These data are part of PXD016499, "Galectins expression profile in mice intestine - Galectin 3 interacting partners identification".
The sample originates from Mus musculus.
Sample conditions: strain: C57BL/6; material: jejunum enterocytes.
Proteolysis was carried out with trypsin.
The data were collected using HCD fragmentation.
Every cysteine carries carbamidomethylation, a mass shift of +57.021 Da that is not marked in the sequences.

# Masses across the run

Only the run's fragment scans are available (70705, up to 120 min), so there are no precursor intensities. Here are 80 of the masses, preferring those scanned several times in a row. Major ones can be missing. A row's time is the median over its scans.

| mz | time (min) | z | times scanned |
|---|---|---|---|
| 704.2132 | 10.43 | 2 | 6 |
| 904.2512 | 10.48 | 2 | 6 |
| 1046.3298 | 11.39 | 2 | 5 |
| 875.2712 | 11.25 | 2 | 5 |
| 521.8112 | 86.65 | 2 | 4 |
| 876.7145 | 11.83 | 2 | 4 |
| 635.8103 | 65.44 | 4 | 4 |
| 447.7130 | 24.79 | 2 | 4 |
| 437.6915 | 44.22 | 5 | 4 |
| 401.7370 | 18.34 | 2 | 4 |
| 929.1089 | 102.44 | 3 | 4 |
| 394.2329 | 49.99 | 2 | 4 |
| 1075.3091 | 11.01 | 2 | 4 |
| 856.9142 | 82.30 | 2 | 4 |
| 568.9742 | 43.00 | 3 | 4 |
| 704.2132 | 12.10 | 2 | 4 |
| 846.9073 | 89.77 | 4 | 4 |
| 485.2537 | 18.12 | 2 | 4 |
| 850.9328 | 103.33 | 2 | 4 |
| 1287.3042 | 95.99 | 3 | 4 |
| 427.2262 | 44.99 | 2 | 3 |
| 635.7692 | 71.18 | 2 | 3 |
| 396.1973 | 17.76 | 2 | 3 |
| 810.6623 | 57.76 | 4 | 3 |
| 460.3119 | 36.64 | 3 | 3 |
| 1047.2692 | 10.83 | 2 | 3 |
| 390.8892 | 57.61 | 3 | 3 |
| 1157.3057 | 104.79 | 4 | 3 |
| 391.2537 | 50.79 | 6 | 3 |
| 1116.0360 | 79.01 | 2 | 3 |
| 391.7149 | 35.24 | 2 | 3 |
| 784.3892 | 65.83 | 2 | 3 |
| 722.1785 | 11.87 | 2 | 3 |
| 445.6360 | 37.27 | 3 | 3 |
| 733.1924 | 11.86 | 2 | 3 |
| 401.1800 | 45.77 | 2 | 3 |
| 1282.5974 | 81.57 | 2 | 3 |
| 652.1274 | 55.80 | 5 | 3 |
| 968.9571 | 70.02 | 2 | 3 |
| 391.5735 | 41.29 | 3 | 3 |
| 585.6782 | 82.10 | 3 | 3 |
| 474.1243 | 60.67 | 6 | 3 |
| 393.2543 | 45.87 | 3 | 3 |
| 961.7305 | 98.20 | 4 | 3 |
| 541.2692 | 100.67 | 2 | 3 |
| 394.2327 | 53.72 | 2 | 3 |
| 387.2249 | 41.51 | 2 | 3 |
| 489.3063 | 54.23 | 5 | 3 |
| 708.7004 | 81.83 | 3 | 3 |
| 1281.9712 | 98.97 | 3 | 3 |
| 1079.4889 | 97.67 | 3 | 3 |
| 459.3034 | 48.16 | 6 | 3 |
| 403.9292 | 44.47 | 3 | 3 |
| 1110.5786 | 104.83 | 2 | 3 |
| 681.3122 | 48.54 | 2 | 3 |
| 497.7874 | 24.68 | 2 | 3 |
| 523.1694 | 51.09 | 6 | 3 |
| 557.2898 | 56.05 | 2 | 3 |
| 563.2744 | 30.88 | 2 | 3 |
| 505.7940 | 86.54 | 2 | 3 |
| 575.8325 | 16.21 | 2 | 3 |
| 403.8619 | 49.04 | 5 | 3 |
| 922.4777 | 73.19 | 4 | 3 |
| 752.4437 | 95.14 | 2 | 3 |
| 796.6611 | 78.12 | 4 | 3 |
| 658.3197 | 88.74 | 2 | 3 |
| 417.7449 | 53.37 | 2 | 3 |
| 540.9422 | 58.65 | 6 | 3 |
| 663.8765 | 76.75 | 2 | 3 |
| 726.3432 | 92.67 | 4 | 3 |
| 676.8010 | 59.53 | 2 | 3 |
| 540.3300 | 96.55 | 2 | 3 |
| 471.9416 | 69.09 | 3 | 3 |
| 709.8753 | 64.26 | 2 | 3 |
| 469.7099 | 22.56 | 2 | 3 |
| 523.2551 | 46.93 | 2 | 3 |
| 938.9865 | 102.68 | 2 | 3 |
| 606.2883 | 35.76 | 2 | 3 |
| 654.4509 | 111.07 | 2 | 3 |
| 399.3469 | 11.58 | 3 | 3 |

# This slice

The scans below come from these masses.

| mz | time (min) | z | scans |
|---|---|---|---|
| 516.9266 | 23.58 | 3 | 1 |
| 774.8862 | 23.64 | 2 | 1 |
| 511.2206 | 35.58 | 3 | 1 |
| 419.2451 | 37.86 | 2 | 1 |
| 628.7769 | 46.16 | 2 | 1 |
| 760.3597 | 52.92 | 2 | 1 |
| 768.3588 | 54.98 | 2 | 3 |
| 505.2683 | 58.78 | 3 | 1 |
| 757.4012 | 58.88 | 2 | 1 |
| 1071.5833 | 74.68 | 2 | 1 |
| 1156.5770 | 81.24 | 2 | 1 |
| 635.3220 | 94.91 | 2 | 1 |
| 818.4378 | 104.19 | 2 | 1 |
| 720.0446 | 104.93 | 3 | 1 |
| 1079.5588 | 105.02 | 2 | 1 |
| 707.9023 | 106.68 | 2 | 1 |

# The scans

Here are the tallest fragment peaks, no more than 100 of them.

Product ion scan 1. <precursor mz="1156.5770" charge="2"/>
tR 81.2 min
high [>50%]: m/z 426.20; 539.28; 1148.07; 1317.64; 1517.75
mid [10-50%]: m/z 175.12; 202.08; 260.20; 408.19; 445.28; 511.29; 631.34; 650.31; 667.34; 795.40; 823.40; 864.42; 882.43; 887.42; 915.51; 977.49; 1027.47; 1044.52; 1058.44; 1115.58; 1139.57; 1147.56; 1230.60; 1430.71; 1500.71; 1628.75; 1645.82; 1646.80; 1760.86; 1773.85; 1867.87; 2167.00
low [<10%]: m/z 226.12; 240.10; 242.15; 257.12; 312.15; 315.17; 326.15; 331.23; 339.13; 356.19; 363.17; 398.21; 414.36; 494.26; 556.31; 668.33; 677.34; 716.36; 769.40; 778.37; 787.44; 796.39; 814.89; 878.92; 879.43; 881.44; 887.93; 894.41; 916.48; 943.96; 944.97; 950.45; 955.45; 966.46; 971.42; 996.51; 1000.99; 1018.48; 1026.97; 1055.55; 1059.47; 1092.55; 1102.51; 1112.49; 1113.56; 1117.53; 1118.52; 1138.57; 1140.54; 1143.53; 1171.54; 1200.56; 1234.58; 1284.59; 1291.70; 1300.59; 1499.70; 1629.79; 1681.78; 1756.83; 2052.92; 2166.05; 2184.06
Explained peaks:
202.08	SN internal
242.15	LQ internal
257.12	QQ internal
260.20	y2
312.15	b3
315.17	ISN internal
331.23	y3
356.19	NLQ internal
398.21	a4
408.19	b4-H2O
426.20	b4
445.28	y4
511.29	a5
539.28	b5
556.31	y5-H2O
631.34	y6
650.31	b6-NH3
667.34	b6
778.37	b7-NH3
787.44	y7
795.40	b7
814.89	y15-NH3++
823.40	y15++
864.42	b8-H2O
878.92	y16-NH3++
882.43	b8
915.51	y8
943.96	y17++
977.49	b9-H2O
1000.99	y18++
1018.48	b19-NH3++
1026.97	b19++
1027.47	b19++ isotope
1044.52	y19++
1092.55	y20-NH3++
1115.58	y10
1147.56	parent-H2O++
1148.07	parent-NH3++
1230.60	y11
1300.59	y12-NH3
1317.64	y12
1430.71	y13
1500.71	y14-NH3
1517.75	y14
1645.82	y15
1756.83	y16-NH3
1773.85	y16
1867.87	b17
2052.92	b19
2166.05	b20
2184.06	y20-NH3
Rank 1: [-17.0265]-QISNLQQSISDAEQRGENALK [confident]

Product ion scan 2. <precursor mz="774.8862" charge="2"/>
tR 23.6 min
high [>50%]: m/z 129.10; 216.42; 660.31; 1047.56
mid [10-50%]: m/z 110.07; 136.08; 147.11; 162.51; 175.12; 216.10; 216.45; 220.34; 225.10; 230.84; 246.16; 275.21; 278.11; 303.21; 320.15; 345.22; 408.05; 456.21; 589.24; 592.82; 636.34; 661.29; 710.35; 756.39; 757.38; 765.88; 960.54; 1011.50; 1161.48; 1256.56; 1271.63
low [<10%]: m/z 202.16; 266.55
Explained peaks:
110.07	imm. H
129.10	y1-H2O
136.08	imm. Y
147.11	y1
275.21	y2
278.11	b2
589.24	b5
592.82	y10++
636.34	y11++
765.88	parent-H2O++
960.54	y8
1047.56	y9
1161.48	b10
1256.56	b11-H2O
Rank 1: YNSHSLENESIKK [confident]

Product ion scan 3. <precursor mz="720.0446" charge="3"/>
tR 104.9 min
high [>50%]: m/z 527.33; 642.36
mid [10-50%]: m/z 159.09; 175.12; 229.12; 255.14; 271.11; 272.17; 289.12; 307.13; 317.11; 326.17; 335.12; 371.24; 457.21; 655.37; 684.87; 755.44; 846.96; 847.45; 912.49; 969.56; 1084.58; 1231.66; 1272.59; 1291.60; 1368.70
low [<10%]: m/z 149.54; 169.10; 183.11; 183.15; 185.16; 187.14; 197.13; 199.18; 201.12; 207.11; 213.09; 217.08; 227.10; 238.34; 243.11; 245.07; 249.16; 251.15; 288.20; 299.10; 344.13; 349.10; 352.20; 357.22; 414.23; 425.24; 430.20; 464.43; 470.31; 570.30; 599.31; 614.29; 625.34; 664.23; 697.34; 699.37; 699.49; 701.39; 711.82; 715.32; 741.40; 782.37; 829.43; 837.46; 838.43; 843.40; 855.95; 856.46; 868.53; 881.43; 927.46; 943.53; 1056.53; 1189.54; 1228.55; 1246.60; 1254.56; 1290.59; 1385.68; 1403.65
Explained peaks:
175.12	y1
197.13	VP internal
201.12	LD-CO internal
217.08	DT internal
229.12	LD internal
251.15	LH internal
255.14	y2-NH3
272.17	y2
307.13	a2
317.11	b2-H2O
335.12	b2
352.20	TLH internal
371.24	y3
430.20	b3-H2O
470.31	y4
527.33	y5
625.34	y6-NH3
642.36	y6
684.87	y12++
741.40	y13++
755.44	y7
846.96	y15-H2O++
847.45	y15-NH3++
855.95	y15++
868.53	y8
912.49	y16++
927.46	b7
969.56	y9
1056.53	b8-H2O
1084.58	y10
1189.54	b9
1231.66	y11
1272.59	b10-H2O
1290.59	b10
1291.60	b10 isotope
1368.70	y12
1385.68	b11-H2O
Rank 1: [+42.0106]-EYLQTLHFDTLLDGVVPR [likely]

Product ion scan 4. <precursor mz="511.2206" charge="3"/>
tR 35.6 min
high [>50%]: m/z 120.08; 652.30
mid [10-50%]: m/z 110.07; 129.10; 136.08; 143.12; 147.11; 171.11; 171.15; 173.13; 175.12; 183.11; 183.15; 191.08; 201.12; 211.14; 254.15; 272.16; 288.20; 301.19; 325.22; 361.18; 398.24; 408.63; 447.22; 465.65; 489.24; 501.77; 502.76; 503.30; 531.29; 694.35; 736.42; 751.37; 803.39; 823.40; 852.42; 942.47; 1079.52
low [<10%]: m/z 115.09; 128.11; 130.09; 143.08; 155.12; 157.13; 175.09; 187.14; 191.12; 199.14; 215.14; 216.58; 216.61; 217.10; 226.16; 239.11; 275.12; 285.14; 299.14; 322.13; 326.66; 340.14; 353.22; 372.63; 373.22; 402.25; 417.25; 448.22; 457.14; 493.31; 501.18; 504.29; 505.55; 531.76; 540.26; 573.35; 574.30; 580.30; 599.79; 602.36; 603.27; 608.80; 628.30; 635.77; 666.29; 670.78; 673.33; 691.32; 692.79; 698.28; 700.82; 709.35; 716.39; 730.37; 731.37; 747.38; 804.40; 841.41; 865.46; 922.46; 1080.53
Explained peaks:
120.08	imm. F
175.12	y1
402.25	y3
503.30	y4
602.36	y5
635.77	y11++
692.79	y12++
Rank 1: FNSANEDNVTQVR and a calcium ion in place of two protons (+37.947 Da), position not fixed by the fragments [possible]

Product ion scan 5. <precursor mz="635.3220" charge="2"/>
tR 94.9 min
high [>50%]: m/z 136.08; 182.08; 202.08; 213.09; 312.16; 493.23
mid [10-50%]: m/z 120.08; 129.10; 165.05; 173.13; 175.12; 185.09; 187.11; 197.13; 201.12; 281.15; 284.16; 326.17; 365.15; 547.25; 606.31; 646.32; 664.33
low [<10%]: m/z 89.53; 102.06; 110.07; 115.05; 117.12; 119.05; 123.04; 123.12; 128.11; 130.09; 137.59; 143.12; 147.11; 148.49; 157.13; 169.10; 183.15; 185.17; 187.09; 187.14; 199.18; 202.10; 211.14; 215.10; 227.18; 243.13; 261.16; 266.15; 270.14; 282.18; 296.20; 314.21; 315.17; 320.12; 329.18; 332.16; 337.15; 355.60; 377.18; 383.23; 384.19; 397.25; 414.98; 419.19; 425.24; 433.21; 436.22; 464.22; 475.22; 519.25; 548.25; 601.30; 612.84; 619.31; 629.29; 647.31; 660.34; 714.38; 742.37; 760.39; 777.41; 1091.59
Explained peaks:
136.08	imm. Y
182.08	y1
202.08	b2
281.15	y2
296.20	SLL-H2O internal
312.16	PDV internal
314.21	SLL internal
326.17	LPD internal
337.15	a3
365.15	b3
377.18	NYV internal
425.24	LPDV internal
436.22	a4
464.22	b4
475.22	y4-H2O
493.23	y4
606.31	y5
646.32	b6-H2O
647.31	b6-NH3
664.33	b6
760.39	b7-NH3
777.41	b7
Rank 1: SNYVSLLPDVY [confident]

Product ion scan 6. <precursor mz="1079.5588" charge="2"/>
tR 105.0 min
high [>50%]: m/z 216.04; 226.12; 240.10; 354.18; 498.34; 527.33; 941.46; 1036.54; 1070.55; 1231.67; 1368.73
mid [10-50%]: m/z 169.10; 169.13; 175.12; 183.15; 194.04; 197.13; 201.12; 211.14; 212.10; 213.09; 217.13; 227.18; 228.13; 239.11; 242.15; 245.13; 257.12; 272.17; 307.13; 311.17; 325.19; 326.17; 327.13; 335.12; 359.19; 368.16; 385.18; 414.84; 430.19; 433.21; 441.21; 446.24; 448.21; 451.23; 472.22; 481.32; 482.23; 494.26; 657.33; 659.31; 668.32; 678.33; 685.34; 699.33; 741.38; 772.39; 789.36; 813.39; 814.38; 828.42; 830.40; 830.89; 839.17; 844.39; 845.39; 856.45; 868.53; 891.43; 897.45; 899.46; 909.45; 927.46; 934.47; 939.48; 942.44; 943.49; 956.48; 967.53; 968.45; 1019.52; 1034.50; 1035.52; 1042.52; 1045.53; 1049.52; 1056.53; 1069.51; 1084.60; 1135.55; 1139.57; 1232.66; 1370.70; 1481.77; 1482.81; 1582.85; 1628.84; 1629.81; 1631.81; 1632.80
Explained peaks:
175.12	y1
272.17	y2
307.13	a2
335.12	b2
430.19	b3-H2O
448.21	b3
527.33	y5
659.31	b5-H2O
772.39	b6-H2O
868.53	y8
899.46	a7
909.45	b7-H2O
927.46	b7
1084.60	y10
1231.67	y11
1368.73	y12
Rank 1: [+42.0106]-EYLQTLHFDTLLDGVVPR [possible]

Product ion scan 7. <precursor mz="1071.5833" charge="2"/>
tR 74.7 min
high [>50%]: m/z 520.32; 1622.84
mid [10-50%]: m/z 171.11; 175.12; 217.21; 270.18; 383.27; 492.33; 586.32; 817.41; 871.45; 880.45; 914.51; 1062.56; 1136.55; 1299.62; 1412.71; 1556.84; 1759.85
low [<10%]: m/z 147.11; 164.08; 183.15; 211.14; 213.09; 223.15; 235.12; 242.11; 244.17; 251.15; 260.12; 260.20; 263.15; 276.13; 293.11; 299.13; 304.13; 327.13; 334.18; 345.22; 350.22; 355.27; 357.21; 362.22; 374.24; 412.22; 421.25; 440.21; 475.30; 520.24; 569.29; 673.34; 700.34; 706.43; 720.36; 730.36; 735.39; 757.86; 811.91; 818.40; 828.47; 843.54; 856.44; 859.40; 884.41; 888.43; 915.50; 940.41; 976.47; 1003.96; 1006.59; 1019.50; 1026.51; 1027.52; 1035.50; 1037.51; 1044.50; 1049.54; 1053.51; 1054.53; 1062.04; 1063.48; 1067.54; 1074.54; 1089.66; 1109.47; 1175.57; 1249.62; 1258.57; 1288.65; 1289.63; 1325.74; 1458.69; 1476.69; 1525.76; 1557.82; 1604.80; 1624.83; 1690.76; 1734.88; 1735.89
Explained peaks:
147.11	y1
171.11	b2
183.15	PL-CO internal
211.14	PL internal
213.09	PD internal
223.15	LH-CO internal
235.12	HP internal
242.11	GSP internal
251.15	LH internal
260.20	y2
270.18	b3
327.13	PDN internal
350.22	VLH internal
355.27	a4
357.21	y3-NH3
374.24	y3
383.27	b4
440.21	PDNI internal
492.33	a5
520.32	b5
569.29	y5-NH3
586.32	y5
673.34	y6
730.36	y7
811.91	y15++
817.41	y8
843.54	b8
871.45	y16-H2O++
880.45	y16++
888.43	y9
1006.59	b9
1035.50	y10
1062.56	parent-H2O++
1089.66	b10-H2O
1136.55	y11
1299.62	y12
1325.74	b12
1412.71	y13
1556.84	b15
1604.80	y15-H2O
1622.84	y15
Rank 1: AVVLHPLLYTFASGSPDNIK [confident]

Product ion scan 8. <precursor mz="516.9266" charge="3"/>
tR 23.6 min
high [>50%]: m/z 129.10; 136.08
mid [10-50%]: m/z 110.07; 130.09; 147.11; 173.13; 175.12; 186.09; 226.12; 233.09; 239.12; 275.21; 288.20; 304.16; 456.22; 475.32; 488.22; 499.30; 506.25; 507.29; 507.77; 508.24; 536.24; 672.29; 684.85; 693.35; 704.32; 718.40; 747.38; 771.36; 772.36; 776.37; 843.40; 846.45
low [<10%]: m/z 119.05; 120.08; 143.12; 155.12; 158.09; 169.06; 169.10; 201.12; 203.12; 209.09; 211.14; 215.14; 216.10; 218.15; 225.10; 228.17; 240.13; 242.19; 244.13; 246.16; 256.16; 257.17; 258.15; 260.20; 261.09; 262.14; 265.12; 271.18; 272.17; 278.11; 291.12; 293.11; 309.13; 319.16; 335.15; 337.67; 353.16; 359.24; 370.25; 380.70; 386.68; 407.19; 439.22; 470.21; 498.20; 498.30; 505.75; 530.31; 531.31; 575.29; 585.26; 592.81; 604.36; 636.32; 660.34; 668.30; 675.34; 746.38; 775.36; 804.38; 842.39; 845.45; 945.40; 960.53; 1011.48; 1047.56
The same neutral mass as scan 2, in a different charge state and at about the same time. Recurring here: that scan's b2, y1, y2, y8, y9, y10++ and y11++.
Explained peaks:
110.07	imm. H
129.10	y1-H2O
130.09	y1-NH3
136.08	imm. Y
147.11	y1
261.09	b2-NH3
275.21	y2
278.11	b2
475.32	y4
592.81	y10++
604.36	y5
636.32	y11++
684.85	y12-NH3++
693.35	y12++
718.40	y6
945.40	b8
960.53	y8
1047.56	y9
Rank 1: YNSHSLENESIKK [confident]

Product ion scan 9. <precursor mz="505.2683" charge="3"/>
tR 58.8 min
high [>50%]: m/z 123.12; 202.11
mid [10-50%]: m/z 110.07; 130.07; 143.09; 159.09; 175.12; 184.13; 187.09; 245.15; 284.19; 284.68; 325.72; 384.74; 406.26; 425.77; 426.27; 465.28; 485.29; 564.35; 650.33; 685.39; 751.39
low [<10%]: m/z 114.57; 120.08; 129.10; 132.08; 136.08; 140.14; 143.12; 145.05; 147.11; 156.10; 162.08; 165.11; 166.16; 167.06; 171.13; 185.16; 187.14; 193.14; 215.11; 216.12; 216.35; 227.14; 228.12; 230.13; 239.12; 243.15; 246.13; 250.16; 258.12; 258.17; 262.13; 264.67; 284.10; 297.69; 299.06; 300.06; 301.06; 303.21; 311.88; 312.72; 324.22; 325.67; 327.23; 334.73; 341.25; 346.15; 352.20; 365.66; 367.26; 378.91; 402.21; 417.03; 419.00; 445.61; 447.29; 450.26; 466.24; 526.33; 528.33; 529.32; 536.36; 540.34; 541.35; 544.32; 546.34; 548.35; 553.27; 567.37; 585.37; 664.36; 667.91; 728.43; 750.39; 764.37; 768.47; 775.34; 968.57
Explained peaks:
110.07	imm. H
136.08	imm. Y
159.09	imm. W
175.12	y1
239.12	b2
325.67	y5++
352.20	b3
465.28	b4
466.24	y3
536.36	a5
546.34	b5-H2O
553.27	y4
564.35	b5
650.33	y5
764.37	y6
Rank 1: HTLLVWNPSQYR [confident]

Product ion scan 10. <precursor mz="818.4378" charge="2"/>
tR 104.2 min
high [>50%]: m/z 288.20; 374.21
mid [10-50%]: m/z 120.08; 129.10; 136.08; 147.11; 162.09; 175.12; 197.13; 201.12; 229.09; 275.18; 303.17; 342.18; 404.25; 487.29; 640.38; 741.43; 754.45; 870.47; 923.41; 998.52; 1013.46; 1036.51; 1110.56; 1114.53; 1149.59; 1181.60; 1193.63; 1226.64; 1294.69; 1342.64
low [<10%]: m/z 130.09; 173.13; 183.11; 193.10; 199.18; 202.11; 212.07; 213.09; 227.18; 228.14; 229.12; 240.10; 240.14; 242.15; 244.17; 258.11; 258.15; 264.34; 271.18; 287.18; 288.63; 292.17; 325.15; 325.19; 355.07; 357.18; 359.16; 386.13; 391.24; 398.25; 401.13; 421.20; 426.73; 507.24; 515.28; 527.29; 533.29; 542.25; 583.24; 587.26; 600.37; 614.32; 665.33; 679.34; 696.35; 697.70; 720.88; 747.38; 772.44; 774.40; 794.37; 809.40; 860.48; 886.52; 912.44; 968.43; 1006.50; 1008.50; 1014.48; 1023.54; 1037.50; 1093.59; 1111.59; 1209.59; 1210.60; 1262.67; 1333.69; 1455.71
Explained peaks: none made
Rank 1: none found
Seems to contain ions of: RIQEITEQLDITTSEYEKEK (3+, m/z 818.42): y1 147.11, b3 398.25, y3 404.25, b4 527.29, b5 640.38, b6 741.43, b7 870.47, y7 912.44, b8 998.52, y9 1114.53, b10 1226.64, y11 1342.64, y12 1455.71

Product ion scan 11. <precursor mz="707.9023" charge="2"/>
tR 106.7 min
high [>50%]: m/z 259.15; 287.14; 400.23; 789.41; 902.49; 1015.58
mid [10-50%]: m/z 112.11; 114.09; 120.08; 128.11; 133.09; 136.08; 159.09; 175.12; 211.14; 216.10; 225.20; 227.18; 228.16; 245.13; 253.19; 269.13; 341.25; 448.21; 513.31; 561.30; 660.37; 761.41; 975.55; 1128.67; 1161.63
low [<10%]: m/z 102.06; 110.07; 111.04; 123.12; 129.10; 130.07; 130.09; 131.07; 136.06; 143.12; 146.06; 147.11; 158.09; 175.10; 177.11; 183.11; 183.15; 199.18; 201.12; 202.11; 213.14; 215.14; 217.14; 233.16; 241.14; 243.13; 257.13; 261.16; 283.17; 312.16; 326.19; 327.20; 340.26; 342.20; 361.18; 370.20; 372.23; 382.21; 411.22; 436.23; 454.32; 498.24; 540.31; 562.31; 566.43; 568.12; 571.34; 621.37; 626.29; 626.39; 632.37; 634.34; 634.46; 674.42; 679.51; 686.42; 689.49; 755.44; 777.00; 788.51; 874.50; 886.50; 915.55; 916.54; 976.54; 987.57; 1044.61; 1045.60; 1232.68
Explained peaks:
102.06	imm. E
112.11	a1
158.09	y1-NH3
175.12	y1
183.11	IS-H2O internal
199.18	LL-CO internal
201.12	IS internal
215.14	LE-CO internal
227.18	LL internal
243.13	LE internal
259.15	a2
269.13	b2-H2O
287.14	b2
340.26	LLL internal
361.18	y3
372.23	a3
382.21	b3-H2O
400.23	b3
448.21	y4
513.31	b4
561.30	y5
626.39	b5
660.37	y6
755.44	b6
789.41	y7
902.49	y8
1015.58	y9
1128.67	y10
Rank 1: [+26.0157]-LM[+15.9949]LLLEVISGER [probable]

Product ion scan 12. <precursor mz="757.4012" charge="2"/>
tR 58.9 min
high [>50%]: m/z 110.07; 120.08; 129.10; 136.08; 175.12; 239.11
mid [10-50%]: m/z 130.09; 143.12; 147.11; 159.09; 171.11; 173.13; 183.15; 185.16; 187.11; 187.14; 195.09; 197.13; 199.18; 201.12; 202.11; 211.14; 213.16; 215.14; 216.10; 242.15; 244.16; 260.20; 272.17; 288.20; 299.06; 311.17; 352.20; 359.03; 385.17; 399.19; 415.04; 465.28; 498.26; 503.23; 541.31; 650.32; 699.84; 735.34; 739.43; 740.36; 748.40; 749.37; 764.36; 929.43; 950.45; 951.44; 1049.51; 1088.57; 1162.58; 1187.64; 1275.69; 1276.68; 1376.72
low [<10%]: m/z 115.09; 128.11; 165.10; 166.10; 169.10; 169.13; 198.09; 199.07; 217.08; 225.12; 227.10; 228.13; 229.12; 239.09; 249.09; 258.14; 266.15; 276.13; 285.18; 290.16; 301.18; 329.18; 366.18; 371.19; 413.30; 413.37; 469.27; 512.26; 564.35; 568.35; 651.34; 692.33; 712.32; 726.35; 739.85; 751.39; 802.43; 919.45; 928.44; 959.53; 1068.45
Same neutral mass as scan 9, in a different charge state and at about the same time. The peaks in common include that scan's b2, b3, b4, b5, y1, y5 and y6.
Explained peaks:
110.07	imm. H
136.08	imm. Y
159.09	imm. W
175.12	y1
239.11	b2
352.20	b3
465.28	b4
564.35	b5
650.32	y5
748.40	parent-H2O++
764.36	y6
950.45	y7
1049.51	y8
1162.58	y9
1275.69	y10
1376.72	y11
Rank 1: HTLLVWNPSQYR [confident]

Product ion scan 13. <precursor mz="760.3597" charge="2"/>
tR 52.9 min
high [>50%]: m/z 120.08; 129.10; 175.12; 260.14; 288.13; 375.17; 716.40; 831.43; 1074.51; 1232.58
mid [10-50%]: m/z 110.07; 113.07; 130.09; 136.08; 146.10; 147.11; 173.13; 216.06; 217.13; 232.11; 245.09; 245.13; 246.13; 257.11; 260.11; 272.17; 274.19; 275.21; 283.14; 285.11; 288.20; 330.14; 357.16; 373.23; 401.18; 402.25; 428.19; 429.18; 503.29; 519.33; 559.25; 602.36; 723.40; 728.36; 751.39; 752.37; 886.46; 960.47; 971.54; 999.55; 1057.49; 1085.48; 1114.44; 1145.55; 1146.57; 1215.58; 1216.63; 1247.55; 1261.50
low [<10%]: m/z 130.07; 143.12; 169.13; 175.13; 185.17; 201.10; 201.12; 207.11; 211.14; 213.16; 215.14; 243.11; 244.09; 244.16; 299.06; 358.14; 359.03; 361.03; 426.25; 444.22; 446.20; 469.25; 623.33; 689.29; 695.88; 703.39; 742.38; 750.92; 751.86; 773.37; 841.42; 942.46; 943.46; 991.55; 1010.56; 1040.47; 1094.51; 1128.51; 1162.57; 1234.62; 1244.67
Explained peaks:
120.08	imm. F
146.10	a1
173.13	VT-CO internal
175.12	y1
201.12	VT internal
244.09	NE internal
260.14	a2
274.19	y2
288.13	b2
357.16	b3-H2O
375.17	b3
402.25	y3
428.19	b4-H2O
429.18	b4-NH3
446.20	b4
503.29	y4
602.36	y5
689.29	b6
716.40	y6
831.43	y7
942.46	y8-H2O
960.47	y8
1057.49	y9-NH3
1074.51	y9
1145.55	y10
1232.58	y11
Rank 1: [+26.0157]-FNSANEDNVTQVR [probable]

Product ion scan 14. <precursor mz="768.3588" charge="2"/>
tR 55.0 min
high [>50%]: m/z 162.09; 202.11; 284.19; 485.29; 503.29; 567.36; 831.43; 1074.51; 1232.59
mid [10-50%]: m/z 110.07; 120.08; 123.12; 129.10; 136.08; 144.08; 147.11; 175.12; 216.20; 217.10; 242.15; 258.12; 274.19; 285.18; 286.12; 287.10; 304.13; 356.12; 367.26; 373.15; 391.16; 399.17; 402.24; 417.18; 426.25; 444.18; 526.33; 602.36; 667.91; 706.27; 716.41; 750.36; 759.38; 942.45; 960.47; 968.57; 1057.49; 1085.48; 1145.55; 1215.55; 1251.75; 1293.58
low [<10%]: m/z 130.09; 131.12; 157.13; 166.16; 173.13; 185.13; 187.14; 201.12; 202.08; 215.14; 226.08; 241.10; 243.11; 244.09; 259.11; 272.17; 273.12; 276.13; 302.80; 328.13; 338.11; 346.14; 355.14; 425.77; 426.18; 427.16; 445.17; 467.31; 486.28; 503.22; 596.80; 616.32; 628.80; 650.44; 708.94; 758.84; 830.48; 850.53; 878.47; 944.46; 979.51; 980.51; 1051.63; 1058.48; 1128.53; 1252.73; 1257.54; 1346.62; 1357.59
Compared with scan 13, this peptide measures about 16.00 Da heavier. Recurring here: that scan's y4, y5, y6, y7, y8, y9, y10 and y11. Shifted by that mass: that scan's b2 to 304.13, b3 to 391.16.
Explained peaks:
120.08	imm. F
162.09	a1
173.13	VT-CO internal
175.12	y1
201.12	VT internal
202.08	NS internal
226.08	NE-H2O internal
244.09	NE internal
273.12	NSA internal
274.19	y2
276.13	a2
286.12	b2-H2O
287.10	b2-NH3
304.13	b2
373.15	b3-H2O
391.16	b3
402.24	y3
444.18	b4-H2O
445.17	b4-NH3
485.29	y4-H2O
503.29	y4
602.36	y5
716.41	y6
831.43	y7
942.45	y8-H2O
960.47	y8
1057.49	y9-NH3
1074.51	y9
1128.53	y10-NH3
1145.55	y10
1215.55	y11-NH3
1232.59	y11
1346.62	y12
Rank 1: [+42.0106]-FNSANEDNVTQVR [likely]

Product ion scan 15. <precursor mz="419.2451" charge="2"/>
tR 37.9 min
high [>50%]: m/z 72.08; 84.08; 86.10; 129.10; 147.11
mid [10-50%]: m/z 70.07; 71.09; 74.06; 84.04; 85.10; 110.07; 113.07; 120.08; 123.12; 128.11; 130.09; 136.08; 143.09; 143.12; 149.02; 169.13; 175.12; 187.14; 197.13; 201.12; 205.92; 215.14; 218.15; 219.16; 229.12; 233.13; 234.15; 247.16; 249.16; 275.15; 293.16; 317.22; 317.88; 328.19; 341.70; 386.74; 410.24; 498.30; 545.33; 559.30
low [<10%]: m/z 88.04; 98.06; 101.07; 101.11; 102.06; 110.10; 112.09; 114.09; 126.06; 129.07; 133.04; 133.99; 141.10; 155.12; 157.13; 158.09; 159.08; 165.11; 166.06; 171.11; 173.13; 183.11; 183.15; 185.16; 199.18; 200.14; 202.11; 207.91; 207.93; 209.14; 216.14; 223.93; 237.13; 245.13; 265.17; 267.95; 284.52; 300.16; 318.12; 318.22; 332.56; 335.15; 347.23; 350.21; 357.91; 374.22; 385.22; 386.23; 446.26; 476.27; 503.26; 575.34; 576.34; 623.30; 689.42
Explained peaks:
72.08	imm. V
84.04	imm. E-H2O
84.08	imm. K-NH3
86.10	imm. L/I
101.11	imm. K
102.06	imm. E
110.07	imm. H
128.11	a1
129.10	y1-H2O
130.09	y1-NH3
147.11	y1
200.14	y2-H2O
201.12	y2-NH3
218.15	y2
265.17	a2
275.15	b2-H2O
293.16	b2
300.16	EVA internal
317.22	y3
328.19	VEV internal
341.70	y6++
374.22	b3-H2O
410.24	parent-H2O++
446.26	y4
503.26	b4-H2O
545.33	y5
Rank 1: [+42.0106]-LHVEVAK [probable]

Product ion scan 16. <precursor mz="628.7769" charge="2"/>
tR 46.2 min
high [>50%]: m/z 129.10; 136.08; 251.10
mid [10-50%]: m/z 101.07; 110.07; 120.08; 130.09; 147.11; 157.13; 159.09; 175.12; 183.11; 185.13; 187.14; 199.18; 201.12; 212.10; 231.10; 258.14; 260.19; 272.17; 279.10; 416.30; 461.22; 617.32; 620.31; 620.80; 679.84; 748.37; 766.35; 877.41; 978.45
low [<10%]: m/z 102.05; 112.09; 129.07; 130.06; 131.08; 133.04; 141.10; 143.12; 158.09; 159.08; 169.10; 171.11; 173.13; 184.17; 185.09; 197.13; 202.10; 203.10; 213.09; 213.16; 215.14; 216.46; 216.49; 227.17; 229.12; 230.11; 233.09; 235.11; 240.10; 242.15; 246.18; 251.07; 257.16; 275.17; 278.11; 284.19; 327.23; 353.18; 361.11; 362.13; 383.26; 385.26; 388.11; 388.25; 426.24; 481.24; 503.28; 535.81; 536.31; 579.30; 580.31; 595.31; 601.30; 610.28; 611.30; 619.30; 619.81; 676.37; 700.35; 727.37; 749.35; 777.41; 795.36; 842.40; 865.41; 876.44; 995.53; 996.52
Explained peaks:
101.07	imm. Q
102.05	imm. E
129.10	y1-H2O
130.09	y1-NH3
136.08	imm. Y
147.11	y1
251.10	a2
257.16	y2-H2O
258.14	y2-NH3
275.17	y2
279.10	b2
361.11	MND internal
362.13	b3-H2O
388.25	y3
503.28	y4
617.32	y5
748.37	y6
877.41	y7
978.45	y8
Rank 1: DYTEMNDLQK [confident]

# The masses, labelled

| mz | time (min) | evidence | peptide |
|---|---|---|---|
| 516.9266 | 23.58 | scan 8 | YNSHSLENESIKK |
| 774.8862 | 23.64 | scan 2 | YNSHSLENESIKK |
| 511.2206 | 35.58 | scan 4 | FNSANEDNVTQVR with a calcium ion in place of two protons (+37.947 Da) (unlocalised) (only a guess) |
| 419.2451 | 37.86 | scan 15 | [+42.0106]-LHVEVAK |
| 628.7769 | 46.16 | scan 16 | DYTEMNDLQK |
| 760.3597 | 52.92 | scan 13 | [+26.0157]-FNSANEDNVTQVR |
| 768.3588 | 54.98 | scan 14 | [+42.0106]-FNSANEDNVTQVR (uncertain) |
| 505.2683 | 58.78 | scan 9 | HTLLVWNPSQYR |
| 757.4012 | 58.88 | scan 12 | HTLLVWNPSQYR |
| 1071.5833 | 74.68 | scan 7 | AVVLHPLLYTFASGSPDNIK |
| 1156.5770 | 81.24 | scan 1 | [-17.0265]-QISNLQQSISDAEQRGENALK |
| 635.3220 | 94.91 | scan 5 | SNYVSLLPDVY |
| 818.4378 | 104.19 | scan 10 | unknown |
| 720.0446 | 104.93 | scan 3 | [+42.0106]-EYLQTLHFDTLLDGVVPR (uncertain) |
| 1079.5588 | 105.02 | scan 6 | [+42.0106]-EYLQTLHFDTLLDGVVPR (uncertain) |
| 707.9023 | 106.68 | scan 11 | [+26.0157]-LM[+15.9949]LLLEVISGER |